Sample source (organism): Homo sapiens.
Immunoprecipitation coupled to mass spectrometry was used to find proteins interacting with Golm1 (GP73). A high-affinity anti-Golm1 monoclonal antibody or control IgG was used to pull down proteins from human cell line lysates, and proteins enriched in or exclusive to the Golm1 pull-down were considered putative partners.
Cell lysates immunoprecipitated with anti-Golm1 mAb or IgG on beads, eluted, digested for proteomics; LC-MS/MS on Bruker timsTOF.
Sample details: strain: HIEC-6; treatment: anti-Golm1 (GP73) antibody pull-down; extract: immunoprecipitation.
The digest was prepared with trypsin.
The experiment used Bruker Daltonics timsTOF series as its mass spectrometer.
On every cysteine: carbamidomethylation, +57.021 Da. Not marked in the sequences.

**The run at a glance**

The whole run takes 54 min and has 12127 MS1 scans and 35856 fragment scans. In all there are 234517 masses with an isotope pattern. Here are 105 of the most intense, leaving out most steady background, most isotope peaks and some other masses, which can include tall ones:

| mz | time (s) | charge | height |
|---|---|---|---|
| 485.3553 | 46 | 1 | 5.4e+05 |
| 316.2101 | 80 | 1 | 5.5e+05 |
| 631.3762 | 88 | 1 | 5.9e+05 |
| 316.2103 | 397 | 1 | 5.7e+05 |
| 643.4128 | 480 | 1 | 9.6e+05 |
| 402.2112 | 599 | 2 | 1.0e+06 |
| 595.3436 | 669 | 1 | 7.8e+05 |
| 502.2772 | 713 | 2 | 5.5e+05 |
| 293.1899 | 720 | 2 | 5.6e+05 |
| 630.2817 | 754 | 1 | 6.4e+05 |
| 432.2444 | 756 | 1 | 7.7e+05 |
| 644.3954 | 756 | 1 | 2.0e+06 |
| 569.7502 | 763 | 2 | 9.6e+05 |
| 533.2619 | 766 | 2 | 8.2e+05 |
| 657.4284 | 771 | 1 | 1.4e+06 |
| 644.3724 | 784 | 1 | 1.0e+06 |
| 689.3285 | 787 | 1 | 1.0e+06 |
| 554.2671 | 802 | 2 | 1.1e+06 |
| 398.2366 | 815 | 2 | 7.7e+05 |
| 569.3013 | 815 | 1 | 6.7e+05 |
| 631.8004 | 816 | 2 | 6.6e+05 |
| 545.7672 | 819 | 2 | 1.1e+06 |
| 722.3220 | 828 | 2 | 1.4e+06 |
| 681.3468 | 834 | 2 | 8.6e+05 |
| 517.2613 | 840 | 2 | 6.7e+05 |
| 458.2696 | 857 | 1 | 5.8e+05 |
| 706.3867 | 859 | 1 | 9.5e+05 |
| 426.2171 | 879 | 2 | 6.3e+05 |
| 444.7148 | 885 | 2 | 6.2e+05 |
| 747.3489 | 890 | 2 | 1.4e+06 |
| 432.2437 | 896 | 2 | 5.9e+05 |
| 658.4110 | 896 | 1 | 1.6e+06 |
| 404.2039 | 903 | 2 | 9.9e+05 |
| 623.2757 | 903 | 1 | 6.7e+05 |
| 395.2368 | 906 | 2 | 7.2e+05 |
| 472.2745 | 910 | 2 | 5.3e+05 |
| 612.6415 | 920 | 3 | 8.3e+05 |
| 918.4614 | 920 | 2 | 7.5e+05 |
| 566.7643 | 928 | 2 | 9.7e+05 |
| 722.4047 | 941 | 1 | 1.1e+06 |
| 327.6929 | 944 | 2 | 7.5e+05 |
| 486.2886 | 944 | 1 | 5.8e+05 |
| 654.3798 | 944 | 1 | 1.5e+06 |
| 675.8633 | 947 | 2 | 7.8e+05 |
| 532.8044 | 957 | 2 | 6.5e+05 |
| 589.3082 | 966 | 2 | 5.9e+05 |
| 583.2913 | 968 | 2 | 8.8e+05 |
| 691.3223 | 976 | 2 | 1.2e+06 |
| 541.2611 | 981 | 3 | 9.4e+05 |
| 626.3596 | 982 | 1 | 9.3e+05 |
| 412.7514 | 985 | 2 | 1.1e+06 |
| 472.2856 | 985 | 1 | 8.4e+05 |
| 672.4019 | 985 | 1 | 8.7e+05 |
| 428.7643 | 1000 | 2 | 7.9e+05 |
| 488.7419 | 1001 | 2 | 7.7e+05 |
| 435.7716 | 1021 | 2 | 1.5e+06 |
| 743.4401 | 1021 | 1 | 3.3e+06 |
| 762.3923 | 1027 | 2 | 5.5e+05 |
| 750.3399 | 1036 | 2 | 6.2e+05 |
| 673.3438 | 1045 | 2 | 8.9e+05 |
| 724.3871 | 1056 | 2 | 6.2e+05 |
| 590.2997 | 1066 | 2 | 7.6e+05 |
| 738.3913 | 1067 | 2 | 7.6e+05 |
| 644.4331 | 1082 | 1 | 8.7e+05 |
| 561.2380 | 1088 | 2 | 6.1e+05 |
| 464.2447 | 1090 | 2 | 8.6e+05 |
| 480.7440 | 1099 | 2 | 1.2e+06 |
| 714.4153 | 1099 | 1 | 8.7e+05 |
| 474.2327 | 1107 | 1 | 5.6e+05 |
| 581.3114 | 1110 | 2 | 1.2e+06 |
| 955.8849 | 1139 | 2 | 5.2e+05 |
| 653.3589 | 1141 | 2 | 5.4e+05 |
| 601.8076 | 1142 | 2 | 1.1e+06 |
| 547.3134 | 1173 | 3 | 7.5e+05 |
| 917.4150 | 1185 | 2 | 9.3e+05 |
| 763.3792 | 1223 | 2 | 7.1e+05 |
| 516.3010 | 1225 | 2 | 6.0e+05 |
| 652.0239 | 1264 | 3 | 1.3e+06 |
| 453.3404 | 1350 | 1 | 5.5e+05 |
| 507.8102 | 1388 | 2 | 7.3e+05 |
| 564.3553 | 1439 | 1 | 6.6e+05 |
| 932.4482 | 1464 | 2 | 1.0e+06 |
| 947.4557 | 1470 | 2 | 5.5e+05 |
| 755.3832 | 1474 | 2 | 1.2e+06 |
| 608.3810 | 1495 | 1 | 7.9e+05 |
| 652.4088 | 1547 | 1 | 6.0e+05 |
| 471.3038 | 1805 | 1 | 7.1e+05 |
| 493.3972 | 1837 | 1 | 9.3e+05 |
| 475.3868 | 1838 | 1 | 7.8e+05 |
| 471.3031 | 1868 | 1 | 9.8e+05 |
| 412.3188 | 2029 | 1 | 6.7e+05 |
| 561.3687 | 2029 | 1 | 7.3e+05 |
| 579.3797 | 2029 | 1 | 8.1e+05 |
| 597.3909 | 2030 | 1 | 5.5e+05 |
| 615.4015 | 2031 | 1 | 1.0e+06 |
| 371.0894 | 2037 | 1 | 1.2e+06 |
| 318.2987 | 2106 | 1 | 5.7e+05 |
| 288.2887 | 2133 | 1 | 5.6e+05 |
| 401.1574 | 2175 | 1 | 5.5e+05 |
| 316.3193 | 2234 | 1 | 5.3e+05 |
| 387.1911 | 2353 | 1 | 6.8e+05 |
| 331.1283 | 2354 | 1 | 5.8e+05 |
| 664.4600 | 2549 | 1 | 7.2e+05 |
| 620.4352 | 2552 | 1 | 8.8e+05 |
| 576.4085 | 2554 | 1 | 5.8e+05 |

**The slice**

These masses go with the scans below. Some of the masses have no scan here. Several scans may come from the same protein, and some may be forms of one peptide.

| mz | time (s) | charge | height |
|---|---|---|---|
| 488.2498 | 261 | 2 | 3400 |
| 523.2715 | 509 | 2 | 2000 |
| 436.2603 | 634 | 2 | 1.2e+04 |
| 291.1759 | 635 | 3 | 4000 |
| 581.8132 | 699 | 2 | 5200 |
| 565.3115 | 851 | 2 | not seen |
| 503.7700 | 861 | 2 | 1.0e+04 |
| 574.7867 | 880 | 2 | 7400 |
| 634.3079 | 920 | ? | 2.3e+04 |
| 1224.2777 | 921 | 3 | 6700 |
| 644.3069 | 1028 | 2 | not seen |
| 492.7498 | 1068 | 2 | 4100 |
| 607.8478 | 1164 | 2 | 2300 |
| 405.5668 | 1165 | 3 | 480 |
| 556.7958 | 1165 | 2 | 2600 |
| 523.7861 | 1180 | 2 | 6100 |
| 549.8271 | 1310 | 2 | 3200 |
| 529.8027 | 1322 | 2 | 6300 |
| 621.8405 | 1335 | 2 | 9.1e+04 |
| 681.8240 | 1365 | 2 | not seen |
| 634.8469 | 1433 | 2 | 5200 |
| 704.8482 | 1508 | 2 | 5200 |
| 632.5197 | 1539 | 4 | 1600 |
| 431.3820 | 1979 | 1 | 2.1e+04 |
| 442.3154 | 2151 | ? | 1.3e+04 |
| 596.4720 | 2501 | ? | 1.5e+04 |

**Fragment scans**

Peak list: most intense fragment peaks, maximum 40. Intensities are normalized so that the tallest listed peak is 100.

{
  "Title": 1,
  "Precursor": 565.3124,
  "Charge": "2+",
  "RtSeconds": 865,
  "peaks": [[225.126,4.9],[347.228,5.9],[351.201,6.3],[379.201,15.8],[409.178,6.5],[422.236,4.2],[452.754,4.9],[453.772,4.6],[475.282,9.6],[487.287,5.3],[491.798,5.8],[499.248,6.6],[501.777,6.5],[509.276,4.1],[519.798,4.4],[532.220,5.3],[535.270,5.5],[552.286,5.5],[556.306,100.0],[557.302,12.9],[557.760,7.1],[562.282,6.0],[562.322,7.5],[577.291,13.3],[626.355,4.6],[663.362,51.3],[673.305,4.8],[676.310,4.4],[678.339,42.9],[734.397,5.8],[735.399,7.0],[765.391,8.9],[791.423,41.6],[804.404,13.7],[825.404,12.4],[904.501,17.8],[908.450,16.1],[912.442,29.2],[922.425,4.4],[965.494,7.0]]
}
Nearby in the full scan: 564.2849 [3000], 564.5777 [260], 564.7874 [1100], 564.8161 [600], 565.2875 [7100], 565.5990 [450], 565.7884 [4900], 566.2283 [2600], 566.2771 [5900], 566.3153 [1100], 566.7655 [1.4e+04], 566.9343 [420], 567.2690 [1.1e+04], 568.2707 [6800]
Peptide call: QPLGATSGASLK [99%]
Protein: Nuclear receptor coactivator 5 (NCOA5, Q9HCD5)
Ion assignments: 347.228 y3, 475.282 y5, 562.322 y6, 663.362 y7, 734.397 y8, 791.423 y9, 904.501 y10, 452.754 y10²⁺, 765.391 b9-H2O, 965.494 b11-H2O, 556.306 prec-H2O²⁺

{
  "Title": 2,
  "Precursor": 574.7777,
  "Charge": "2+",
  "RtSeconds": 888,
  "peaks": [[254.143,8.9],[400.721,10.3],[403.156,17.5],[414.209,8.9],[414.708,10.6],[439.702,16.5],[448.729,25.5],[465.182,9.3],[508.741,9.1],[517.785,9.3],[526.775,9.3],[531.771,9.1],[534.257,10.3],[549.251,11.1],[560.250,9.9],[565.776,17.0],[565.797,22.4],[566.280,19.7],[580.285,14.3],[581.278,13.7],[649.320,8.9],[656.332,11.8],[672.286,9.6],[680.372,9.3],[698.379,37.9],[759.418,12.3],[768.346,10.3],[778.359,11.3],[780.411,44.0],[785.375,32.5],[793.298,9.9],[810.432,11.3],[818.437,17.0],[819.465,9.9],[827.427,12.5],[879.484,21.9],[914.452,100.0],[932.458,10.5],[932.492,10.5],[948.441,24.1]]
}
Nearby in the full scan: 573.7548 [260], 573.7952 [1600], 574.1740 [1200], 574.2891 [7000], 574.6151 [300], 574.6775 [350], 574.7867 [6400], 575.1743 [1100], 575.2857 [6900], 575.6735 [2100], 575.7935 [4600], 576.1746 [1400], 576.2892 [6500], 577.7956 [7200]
Peptide call: SFSEDVISHK [90%]
Protein: Dystonin (DST, Q03001) (or a close relative)
Ion assignments: 698.379 y6, 827.427 y7, 414.209 y7²⁺, 914.452 y8, 778.359 b7, 680.372 y6-H2O, 448.729 y8-H2O²⁺, 565.776 prec-H2O²⁺, 566.280 prec-H2O²⁺ 13C

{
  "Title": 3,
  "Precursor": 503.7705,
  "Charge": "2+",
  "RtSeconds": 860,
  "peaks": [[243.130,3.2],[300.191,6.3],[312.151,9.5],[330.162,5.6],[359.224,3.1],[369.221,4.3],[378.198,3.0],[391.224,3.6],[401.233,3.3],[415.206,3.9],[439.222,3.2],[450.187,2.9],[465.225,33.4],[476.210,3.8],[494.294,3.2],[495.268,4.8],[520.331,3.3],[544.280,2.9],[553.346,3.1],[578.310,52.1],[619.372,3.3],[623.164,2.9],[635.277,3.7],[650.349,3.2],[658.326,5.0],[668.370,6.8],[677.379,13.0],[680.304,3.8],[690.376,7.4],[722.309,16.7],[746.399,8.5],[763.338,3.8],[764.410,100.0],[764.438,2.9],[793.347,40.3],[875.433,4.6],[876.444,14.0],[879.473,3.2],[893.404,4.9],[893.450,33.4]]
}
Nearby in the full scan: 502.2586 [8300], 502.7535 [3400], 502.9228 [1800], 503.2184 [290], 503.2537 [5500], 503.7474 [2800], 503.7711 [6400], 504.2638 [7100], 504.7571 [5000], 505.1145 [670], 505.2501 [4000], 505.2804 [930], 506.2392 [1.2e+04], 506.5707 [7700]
Peptide call: IESVLSSSGK [99%]
Protein: Ganglioside GM2 activator (GM2A, P17900)
Ion assignments: 378.198 y4, 465.225 y5, 578.310 y6, 677.379 y7, 764.410 y8, 893.450 y9, 243.130 b2, 330.162 b3, 746.399 y8-H2O, 875.433 y9-H2O, 312.151 b3-H2O, 300.191 internal-SVL

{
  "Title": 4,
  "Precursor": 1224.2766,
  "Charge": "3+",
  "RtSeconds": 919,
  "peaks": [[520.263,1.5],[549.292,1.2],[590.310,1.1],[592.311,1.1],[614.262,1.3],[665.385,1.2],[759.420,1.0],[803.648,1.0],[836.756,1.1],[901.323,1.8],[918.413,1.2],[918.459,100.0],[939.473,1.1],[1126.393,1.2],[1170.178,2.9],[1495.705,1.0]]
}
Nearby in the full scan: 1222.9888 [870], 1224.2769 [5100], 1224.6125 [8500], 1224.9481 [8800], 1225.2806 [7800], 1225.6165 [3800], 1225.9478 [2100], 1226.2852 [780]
Peptide call: unknown

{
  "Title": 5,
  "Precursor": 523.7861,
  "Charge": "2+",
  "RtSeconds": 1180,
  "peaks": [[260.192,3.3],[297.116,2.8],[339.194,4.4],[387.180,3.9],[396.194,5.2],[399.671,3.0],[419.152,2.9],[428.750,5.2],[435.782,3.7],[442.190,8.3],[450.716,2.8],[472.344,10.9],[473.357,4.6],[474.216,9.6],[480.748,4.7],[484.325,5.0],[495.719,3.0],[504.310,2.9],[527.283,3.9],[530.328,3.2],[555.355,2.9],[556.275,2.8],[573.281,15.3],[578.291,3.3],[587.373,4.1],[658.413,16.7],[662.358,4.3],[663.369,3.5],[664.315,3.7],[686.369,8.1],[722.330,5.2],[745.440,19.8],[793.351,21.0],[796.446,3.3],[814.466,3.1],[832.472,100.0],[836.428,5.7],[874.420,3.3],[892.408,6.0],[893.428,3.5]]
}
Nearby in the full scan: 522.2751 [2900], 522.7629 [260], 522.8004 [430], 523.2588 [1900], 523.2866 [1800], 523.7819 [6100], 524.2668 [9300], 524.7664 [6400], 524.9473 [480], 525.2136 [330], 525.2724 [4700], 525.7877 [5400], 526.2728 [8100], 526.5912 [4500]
Peptide call: DVSSADLVIK [99%]
Protein: Spectrin beta chain, non-erythrocytic 2 (SPTBN2, O15020)
Ion assignments: 472.344 y4, 587.373 y5, 658.413 y6, 745.440 y7, 832.472 y8, 814.466 y8-H2O, 442.190 b5-H2O

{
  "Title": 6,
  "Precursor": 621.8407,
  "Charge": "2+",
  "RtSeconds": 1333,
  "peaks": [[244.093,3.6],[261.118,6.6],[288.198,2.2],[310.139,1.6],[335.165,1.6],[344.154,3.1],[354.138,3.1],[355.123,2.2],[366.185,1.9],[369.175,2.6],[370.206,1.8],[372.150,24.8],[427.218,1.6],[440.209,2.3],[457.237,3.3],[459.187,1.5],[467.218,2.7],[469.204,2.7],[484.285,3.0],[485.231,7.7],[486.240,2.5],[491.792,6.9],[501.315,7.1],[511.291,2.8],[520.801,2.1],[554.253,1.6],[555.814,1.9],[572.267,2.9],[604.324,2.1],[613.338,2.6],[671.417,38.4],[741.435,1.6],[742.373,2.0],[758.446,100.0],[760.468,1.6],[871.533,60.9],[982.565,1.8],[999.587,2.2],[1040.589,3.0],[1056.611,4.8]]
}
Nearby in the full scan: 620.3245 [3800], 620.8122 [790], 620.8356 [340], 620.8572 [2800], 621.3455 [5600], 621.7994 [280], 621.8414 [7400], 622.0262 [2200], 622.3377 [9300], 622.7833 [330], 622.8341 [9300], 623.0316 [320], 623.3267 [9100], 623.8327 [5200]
Peptide call: DAGQISGLNVLR [99%]
Protein: Stress-70 protein, mitochondrial (HSPA9, P38646)
Ion assignments: 288.198 y2, 501.315 y4, 671.417 y6, 758.446 y7, 871.533 y8, 999.587 y9, 1056.611 y10, 244.093 b3, 372.150 b4, 485.231 b5, 572.267 b6, 742.373 b8, 484.285 y4-NH3, 741.435 y7-NH3, 982.565 y9-NH3, 491.792 y9-NH3²⁺, 555.814 y11-NH3²⁺, 354.138 b4-H2O, 355.123 b4-NH3, 467.218 b5-H2O, 554.253 b6-H2O, 344.154 a4, 457.237 a5, 613.338 prec-NH3²⁺, 370.206 internal-AGQI

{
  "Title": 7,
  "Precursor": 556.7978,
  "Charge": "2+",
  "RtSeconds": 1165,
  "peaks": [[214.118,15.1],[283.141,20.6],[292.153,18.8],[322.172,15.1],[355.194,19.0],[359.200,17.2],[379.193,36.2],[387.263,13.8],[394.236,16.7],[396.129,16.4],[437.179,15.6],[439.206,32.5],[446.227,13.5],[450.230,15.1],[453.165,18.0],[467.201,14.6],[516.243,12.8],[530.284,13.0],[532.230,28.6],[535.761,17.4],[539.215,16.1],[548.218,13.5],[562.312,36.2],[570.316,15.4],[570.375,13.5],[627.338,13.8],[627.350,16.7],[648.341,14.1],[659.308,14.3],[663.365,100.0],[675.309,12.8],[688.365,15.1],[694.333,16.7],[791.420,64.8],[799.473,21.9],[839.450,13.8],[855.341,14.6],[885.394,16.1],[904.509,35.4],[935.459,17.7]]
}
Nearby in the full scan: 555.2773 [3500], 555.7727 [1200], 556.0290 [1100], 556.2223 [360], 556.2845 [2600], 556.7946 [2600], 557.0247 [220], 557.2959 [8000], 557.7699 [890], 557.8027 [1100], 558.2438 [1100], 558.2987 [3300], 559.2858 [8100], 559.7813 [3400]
Against scan 1, the neutral mass is about 17.03 Da lighter. The peaks in common include scan 1's y6, y7, y9 and y10.
Peptide call: [Gln->pyro-Glu]-QPLGATSGASLK [90%]
Protein: Nuclear receptor coactivator 5 (NCOA5, Q9HCD5)
Ion assignments: 562.312 y6, 663.365 y7, 791.420 y9, 904.509 y10, 322.172 b3, 379.193 b4, 450.230 b5

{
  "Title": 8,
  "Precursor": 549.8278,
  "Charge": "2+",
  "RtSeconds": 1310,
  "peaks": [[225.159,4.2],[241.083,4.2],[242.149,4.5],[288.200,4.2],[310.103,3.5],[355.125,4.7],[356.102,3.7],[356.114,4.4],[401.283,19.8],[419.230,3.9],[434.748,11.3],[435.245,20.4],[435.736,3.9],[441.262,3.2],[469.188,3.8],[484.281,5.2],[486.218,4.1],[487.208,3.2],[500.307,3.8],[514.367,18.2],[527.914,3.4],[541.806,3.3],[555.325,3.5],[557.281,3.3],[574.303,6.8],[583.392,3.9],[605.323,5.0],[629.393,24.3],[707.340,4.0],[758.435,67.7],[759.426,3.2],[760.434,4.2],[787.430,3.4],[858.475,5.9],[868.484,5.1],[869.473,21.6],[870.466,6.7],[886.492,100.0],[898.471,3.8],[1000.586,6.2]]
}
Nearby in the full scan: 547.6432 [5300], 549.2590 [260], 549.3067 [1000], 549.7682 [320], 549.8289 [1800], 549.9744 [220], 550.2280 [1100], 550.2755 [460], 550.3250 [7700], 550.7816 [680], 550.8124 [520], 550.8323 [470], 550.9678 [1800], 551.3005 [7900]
Peptide call: VLQEDILLR [99%]
Protein: Dystonin (DST, Q03001)
Ion assignments: 288.200 y2, 401.283 y3, 514.367 y4, 629.393 y5, 758.435 y6, 886.492 y7, 868.484 y7-H2O, 869.473 y7-NH3, 434.748 y7-H2O²⁺, 242.149 internal-LQ, 486.218 internal-LQED

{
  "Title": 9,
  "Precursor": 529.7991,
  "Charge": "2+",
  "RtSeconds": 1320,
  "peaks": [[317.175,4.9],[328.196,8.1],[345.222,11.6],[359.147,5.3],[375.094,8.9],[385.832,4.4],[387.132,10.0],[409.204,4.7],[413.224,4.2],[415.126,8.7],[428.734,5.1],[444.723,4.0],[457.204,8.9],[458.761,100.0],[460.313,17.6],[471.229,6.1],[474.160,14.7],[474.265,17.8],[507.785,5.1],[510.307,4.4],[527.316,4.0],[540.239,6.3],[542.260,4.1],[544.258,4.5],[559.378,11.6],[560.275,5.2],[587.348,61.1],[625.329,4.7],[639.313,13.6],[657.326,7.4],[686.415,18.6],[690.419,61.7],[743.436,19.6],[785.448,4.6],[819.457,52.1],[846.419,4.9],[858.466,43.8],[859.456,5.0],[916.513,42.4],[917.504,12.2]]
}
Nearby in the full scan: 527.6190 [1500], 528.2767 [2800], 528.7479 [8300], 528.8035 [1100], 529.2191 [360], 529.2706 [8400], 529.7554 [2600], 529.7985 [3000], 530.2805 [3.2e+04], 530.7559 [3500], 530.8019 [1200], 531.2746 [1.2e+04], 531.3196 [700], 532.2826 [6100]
Peptide call: AAPEMVSLLK [99%]
Protein: Glutaryl-CoA dehydrogenase, mitochondrial (GCDH, Q92947)
Ion assignments: 460.313 y4, 559.378 y5, 690.419 y6, 819.457 y7, 916.513 y8, 458.761 y8²⁺, 657.326 internal-PEMVSL

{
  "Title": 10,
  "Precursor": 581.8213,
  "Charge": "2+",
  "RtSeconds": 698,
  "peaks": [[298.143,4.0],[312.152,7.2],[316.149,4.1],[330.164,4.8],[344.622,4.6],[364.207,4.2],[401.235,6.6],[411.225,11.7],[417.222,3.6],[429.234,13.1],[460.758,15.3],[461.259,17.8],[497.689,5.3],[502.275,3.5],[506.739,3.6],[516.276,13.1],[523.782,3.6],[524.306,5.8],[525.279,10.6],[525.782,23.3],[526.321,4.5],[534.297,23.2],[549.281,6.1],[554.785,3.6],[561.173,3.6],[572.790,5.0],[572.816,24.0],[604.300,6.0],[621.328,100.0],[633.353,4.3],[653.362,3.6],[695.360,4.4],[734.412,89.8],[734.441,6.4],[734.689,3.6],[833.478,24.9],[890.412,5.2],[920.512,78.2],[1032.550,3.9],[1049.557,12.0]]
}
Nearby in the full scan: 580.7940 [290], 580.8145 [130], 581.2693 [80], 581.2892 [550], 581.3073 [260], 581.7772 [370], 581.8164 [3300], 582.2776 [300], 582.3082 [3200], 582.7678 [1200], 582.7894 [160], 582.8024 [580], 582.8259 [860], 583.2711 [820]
Compared with scan 3, the neutral mass is about 156.10 Da heavier. Shared peaks include that scan's b3. Moved by the same mass: that scan's y4 to 534.297 (y5 here), y5 to 621.328 (y6 here), y6 to 734.412 (y7 here), y7 to 833.478 (y8 here), y8 to 920.512 (y9 here).
Peptide call: IESVLSSSGKR [99%]
Protein: Ganglioside GM2 activator (GM2A, P17900)
Ion assignments: 534.297 y5, 621.328 y6, 734.412 y7, 833.478 y8, 920.512 y9, 460.758 y9²⁺, 1049.557 y10, 525.279 y10²⁺, 330.164 b3, 429.234 b4, 604.300 y6-NH3, 516.276 y10-H2O²⁺, 312.152 b3-H2O, 411.225 b4-H2O, 524.306 b5-H2O, 401.235 a4, 572.816 prec-H2O²⁺, 316.149 internal-ESV, 461.259 y9²⁺ 13C

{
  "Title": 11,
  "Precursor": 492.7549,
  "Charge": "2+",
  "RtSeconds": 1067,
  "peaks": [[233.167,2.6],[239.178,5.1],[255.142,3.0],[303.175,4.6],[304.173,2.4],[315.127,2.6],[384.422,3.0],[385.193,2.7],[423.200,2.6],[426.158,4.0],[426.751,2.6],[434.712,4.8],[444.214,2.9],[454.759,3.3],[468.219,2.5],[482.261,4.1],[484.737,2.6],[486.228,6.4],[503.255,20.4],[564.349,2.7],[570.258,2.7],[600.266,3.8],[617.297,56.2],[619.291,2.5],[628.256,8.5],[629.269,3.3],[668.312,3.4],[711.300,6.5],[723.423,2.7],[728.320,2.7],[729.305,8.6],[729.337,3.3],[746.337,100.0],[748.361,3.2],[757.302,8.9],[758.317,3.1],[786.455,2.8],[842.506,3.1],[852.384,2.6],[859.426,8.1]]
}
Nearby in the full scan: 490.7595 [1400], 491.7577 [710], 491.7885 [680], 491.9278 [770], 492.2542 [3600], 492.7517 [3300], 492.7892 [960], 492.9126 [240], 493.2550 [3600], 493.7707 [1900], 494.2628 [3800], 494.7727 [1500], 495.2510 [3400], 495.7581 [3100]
Peptide call: [Delta:H(2)C(2)]-VLENAEGAR [85%]; or anything else [15%]
Protein: Stress-70 protein, mitochondrial (HSPA9, P38646)
Ion assignments: 303.175 y3, 503.255 y5, 617.297 y6, 746.337 y7, 859.426 y8, 239.178 b2, 482.261 b4, 486.228 y5-NH3, 600.266 y6-NH3, 728.320 y7-H2O, 729.305 y7-NH3, 315.127 internal-ENA

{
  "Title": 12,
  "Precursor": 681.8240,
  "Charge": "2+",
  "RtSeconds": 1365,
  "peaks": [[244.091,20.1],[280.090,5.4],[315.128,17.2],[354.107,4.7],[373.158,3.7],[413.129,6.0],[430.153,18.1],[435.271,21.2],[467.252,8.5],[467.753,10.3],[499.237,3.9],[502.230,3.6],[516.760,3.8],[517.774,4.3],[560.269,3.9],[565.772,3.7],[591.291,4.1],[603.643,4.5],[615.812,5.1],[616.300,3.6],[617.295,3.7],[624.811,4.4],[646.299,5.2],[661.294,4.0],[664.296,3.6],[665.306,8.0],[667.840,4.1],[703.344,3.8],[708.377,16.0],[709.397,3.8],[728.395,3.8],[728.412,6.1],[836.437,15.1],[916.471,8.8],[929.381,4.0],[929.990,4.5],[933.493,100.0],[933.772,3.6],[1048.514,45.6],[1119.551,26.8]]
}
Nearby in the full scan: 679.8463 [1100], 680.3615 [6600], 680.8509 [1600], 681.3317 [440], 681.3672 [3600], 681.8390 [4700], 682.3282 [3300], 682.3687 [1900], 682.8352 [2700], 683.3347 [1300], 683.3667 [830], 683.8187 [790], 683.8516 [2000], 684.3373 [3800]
Peptide call: DQADPQCLFLR [99%]
Protein: Spectrin beta chain, non-erythrocytic 2 (SPTBN2, O15020)
Ion assignments: 435.271 y3, 708.377 y5, 836.437 y6, 933.493 y7, 467.252 y7²⁺, 1048.514 y8, 1119.551 y9, 244.091 b2, 315.128 b3, 430.153 b4, 916.471 y7-NH3, 413.129 b4-NH3, 646.299 internal-PQCLF

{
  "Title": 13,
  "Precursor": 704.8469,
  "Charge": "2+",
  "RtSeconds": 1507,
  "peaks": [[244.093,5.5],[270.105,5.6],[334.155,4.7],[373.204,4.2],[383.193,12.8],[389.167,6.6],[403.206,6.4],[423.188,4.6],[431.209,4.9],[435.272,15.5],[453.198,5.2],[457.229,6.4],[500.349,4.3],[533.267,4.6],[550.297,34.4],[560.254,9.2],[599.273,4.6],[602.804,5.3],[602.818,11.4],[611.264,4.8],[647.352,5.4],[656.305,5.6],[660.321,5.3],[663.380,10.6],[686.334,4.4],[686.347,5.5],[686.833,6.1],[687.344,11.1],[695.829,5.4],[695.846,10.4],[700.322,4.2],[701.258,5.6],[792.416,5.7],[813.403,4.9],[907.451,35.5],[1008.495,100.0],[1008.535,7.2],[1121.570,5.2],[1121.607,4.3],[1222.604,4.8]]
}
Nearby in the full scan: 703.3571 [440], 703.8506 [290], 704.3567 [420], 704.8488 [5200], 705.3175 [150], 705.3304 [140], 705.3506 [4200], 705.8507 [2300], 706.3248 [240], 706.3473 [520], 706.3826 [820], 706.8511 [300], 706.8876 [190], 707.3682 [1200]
Peptide call: no peptide assigned

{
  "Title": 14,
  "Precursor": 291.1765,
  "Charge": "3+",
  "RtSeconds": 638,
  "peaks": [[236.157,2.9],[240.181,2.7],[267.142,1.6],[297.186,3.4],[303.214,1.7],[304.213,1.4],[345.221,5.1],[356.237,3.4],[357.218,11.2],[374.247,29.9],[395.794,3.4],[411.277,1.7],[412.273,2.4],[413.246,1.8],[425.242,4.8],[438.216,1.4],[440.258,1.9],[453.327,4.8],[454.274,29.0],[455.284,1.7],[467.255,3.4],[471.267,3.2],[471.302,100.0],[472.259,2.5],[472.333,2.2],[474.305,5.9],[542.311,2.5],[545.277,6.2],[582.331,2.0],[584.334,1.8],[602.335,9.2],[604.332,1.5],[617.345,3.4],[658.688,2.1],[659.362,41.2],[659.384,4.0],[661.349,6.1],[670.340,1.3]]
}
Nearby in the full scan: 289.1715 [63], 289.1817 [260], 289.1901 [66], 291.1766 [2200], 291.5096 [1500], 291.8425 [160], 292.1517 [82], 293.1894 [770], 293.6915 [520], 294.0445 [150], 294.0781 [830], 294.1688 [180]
Peptide call: LVGMPAKR [99%]
Protein: Stress-70 protein, mitochondrial (HSPA9, P38646)
Ion assignments: 303.214 y2, 374.247 y3, 471.302 y4, 236.157 y4²⁺, 602.335 y5, 659.362 y6, 356.237 y3-H2O, 357.218 y3-NH3, 454.274 y4-NH3

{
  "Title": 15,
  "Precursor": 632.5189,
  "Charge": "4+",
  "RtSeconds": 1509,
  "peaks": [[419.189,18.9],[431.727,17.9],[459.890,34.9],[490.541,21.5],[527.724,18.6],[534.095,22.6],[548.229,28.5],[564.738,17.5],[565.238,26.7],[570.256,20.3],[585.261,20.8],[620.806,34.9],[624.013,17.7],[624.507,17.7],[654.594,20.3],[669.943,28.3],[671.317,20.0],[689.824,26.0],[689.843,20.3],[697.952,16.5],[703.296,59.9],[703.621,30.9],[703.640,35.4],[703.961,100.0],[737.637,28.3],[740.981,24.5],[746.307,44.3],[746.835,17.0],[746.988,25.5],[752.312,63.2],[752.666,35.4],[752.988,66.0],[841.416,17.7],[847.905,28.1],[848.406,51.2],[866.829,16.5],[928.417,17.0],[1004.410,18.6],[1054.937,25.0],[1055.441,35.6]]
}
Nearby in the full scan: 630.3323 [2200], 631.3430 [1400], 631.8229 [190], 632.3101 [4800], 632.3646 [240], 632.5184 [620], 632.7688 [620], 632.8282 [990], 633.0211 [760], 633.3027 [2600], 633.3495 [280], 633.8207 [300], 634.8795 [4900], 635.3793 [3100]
Peptide call: no peptide assigned

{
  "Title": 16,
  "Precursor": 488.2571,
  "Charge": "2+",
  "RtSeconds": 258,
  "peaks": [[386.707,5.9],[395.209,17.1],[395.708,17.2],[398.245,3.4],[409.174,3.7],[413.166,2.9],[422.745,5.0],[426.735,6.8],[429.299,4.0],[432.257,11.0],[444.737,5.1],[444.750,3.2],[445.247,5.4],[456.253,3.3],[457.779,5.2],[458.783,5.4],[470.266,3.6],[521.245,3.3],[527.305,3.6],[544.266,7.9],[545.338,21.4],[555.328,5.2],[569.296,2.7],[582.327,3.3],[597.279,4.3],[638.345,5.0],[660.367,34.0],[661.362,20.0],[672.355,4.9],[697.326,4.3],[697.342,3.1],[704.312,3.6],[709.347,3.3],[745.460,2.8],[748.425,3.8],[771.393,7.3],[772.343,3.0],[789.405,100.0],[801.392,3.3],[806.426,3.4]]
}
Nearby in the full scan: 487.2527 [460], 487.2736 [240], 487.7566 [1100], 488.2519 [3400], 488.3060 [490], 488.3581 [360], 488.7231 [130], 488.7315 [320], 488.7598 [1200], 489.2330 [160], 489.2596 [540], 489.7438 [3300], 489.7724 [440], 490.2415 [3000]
Peptide call: SVEDLKER [99%]
Protein: DNA methyltransferase 1-associated protein 1 (DMAP1, Q9NPF5)
Ion assignments: 432.257 y3, 545.338 y4, 660.367 y5, 789.405 y6, 395.209 y6²⁺, 444.737 y7²⁺, 544.266 b5, 672.355 b6, 801.392 b7, 771.393 y6-H2O, 413.166 b4-H2O, 395.708 y6²⁺ 13C

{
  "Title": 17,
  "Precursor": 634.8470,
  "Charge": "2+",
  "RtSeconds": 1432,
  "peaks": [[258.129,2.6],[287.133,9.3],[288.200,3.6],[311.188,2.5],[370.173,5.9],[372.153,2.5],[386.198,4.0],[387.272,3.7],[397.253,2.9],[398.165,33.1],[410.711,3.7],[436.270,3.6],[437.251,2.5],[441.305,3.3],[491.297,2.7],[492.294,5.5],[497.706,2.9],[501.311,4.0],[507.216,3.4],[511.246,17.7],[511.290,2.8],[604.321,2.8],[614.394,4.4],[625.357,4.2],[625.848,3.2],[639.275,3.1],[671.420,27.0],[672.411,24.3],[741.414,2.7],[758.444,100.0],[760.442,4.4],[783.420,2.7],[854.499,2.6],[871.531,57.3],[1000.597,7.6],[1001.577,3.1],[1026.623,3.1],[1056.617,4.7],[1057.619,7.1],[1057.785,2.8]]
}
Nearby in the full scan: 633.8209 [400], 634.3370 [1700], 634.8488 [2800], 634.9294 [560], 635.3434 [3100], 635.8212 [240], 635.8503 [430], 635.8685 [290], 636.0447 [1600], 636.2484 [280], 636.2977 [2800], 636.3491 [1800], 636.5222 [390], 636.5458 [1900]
Compared with scan 6, the neutral mass is about 26.01 Da heavier. Shared peaks include that scan's y2, y4, y6, y7, y8 and y10. Moved by the same mass: scan 6's b4 to 398.165, b5 to 511.246.
Peptide call: [Delta:H(2)C(2)]-DAGQISGLNVLR [85%]; or anything else [15%]
Protein: Stress-70 protein, mitochondrial (HSPA9, P38646)
Ion assignments: 288.200 y2, 387.272 y3, 501.311 y4, 614.394 y5, 671.420 y6, 758.444 y7, 871.531 y8, 436.270 y8²⁺, 1056.617 y10, 398.165 b4, 511.246 b5, 741.414 y7-NH3, 854.499 y8-NH3, 491.297 y9-H2O²⁺, 625.848 prec-H2O²⁺, 386.198 internal-GQIS

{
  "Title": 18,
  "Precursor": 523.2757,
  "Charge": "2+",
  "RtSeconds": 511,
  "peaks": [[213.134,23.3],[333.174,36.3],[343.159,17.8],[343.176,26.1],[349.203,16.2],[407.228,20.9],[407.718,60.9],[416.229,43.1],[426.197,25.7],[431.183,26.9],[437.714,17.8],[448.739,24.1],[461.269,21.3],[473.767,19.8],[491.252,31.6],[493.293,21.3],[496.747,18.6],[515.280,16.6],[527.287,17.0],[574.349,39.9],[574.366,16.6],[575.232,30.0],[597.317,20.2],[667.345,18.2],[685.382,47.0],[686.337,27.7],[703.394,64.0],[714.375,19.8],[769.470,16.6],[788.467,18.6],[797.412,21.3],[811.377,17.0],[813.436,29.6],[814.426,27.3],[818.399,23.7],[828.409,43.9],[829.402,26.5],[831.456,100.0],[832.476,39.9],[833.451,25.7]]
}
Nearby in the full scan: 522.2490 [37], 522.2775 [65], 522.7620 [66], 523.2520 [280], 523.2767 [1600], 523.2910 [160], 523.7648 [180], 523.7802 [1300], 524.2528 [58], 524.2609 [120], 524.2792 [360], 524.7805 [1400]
Peptide call: DVQELKDAK [99%]
Protein: Calmodulin-regulated spectrin-associated protein 1 (CAMSAP1, Q5T5Y3)
Ion assignments: 333.174 y3, 461.269 y4, 574.349 y5, 703.394 y6, 831.456 y7, 416.229 y7²⁺, 343.159 b3, 828.409 b7, 685.382 y6-H2O, 813.436 y7-H2O, 814.426 y7-NH3, 407.228 y7-H2O²⁺, 407.718 y7-NH3²⁺, 811.377 b7-NH3

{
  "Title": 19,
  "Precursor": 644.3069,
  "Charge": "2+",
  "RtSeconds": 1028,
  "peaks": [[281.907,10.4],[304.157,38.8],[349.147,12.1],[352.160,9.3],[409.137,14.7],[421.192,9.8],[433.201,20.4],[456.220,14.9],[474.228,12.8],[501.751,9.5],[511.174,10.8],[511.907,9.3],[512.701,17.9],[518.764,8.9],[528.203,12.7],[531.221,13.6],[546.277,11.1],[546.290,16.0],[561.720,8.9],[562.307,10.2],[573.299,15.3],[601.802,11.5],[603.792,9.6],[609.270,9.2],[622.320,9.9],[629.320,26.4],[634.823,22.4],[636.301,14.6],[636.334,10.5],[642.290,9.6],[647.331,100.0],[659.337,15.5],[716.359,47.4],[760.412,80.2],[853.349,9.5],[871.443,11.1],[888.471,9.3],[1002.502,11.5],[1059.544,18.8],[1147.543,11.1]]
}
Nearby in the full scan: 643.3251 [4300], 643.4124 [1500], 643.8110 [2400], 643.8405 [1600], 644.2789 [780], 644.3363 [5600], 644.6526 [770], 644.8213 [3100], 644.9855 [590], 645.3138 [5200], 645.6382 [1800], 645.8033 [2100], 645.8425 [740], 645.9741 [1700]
Peptide call: [Acetyl]-ADGNQLTLEER [80%]; or anything else [20%]
Protein: CD109 antigen (CD109, Q6YHK3), if the peptide is right
Ion assignments: 304.157 y2, 433.201 y3, 546.290 y4, 647.331 y5, 760.412 y6, 888.471 y7, 1002.502 y8, 501.751 y8²⁺, 1059.544 y9, 528.203 b5, 629.320 y5-H2O, 871.443 y7-NH3, 511.174 b5-NH3

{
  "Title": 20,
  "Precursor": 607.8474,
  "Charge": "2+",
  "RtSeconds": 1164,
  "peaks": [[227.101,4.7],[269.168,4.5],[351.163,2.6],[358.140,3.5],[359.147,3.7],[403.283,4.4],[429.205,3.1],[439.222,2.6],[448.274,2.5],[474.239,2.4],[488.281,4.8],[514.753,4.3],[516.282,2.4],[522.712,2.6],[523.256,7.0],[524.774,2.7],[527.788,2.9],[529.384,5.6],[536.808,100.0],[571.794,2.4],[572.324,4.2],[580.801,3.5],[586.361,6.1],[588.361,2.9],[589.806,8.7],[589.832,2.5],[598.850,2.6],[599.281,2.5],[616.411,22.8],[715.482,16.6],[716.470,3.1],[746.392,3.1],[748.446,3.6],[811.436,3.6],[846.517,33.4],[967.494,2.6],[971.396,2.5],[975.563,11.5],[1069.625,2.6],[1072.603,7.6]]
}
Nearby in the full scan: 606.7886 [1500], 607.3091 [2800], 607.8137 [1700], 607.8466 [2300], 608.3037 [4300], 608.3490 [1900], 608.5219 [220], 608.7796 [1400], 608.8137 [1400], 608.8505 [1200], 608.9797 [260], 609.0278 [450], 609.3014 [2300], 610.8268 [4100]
Compared with scan 9, the neutral mass is about 156.10 Da heavier. Shifted by that mass: that scan's y4 to 616.411 (y5 here), y5 to 715.482 (y6 here), y6 to 846.517 (y7 here), y7 to 975.563 (y8 here), y8 to 1072.603 (y9 here).
Peptide call: AAPEMVSLLKR [99%]
Protein: Glutaryl-CoA dehydrogenase, mitochondrial (GCDH, Q92947)
Ion assignments: 529.384 y4, 616.411 y5, 715.482 y6, 846.517 y7, 975.563 y8, 488.281 y8²⁺, 1072.603 y9, 536.808 y9²⁺, 572.324 y10²⁺, 599.281 b6, 351.163 b4-H2O, 598.850 prec-H2O²⁺, 227.101 internal-PE, 358.140 internal-PEM

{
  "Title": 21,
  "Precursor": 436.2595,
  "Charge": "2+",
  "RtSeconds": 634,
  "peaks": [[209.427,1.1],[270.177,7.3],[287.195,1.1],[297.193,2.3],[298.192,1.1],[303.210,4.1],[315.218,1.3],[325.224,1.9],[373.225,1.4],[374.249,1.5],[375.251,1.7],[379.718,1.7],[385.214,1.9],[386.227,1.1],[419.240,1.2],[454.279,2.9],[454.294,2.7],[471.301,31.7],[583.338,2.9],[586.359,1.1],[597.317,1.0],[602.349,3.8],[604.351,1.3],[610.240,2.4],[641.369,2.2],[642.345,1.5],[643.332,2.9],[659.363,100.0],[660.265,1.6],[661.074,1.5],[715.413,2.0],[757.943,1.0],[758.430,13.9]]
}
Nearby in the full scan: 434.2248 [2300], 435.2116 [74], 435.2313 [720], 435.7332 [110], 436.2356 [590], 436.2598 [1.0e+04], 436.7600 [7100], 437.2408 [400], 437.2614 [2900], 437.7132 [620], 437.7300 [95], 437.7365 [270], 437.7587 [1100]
Same neutral mass as scan 14, at another charge and at about the same time. Shared peaks include that scan's y2, y3, y4, y5 and y6.
Peptide call: LVGMPAKR [99%]
Protein: Stress-70 protein, mitochondrial (HSPA9, P38646)
Ion assignments: 303.210 y2, 374.249 y3, 471.301 y4, 602.349 y5, 659.363 y6, 758.430 y7, 379.718 y7²⁺, 270.177 b3, 454.279 y4-NH3, 297.193 internal-PAK

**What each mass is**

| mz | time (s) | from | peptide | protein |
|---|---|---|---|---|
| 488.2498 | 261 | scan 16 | SVEDLKER | DMAP1 |
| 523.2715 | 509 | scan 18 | DVQELKDAK | CAMSAP1 |
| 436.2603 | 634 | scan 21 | LVGMPAKR | HSPA9 |
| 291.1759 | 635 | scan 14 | LVGMPAKR | HSPA9 |
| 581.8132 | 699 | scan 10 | IESVLSSSGKR | GM2A |
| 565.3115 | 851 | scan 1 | QPLGATSGASLK | NCOA5 |
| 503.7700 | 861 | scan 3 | IESVLSSSGK | GM2A |
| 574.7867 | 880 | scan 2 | SFSEDVISHK | DST (or a close relative) |
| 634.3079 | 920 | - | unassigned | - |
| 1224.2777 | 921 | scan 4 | unassigned | - |
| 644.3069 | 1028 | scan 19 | [Acetyl]-ADGNQLTLEER (uncertain) | CD109, if the peptide is right |
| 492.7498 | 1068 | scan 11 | [Delta:H(2)C(2)]-VLENAEGAR | HSPA9 |
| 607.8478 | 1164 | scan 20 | AAPEMVSLLKR | GCDH |
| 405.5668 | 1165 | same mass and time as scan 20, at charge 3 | AAPEMVSLLKR | GCDH |
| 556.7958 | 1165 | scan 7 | [Gln->pyro-Glu]-QPLGATSGASLK | NCOA5 |
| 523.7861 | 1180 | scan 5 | DVSSADLVIK | SPTBN2 |
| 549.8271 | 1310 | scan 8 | VLQEDILLR | DST |
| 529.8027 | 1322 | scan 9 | AAPEMVSLLK | GCDH |
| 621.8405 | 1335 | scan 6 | DAGQISGLNVLR | HSPA9 |
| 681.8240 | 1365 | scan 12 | DQADPQCLFLR | SPTBN2 |
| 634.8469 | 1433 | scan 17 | [Delta:H(2)C(2)]-DAGQISGLNVLR | HSPA9 |
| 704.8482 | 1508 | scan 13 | unassigned | - |
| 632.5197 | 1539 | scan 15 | unassigned | - |
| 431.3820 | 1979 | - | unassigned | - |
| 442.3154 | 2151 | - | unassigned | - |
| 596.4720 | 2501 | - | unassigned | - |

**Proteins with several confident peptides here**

- Scans 2 and 8: 2 peptides of Dystonin (DST, Q03001). These scans cover residues 3968-3977 and 5655-5663 of its 7570 residues. 1 of the peptides could also come from a close relative.
- Scans 3 and 10: 2 peptides of Ganglioside GM2 activator (GM2A, P17900). These scans cover residues 170-180 of its 193 residues.
- Scans 5 and 12: 2 peptides of Spectrin beta chain, non-erythrocytic 2 (SPTBN2, O15020). These scans cover residues 1134-1144 and 1938-1947 of its 2390 residues.
- Scans 6, 11, 14, 17 and 21: 3 peptides of Stress-70 protein, mitochondrial (HSPA9, P38646). These scans cover residues 77-85, 100-107 and 207-218 of its 679 residues.
- Scans 9 and 20: 2 peptides of Glutaryl-CoA dehydrogenase, mitochondrial (GCDH, Q92947). These scans cover residues 362-372 of its 438 residues.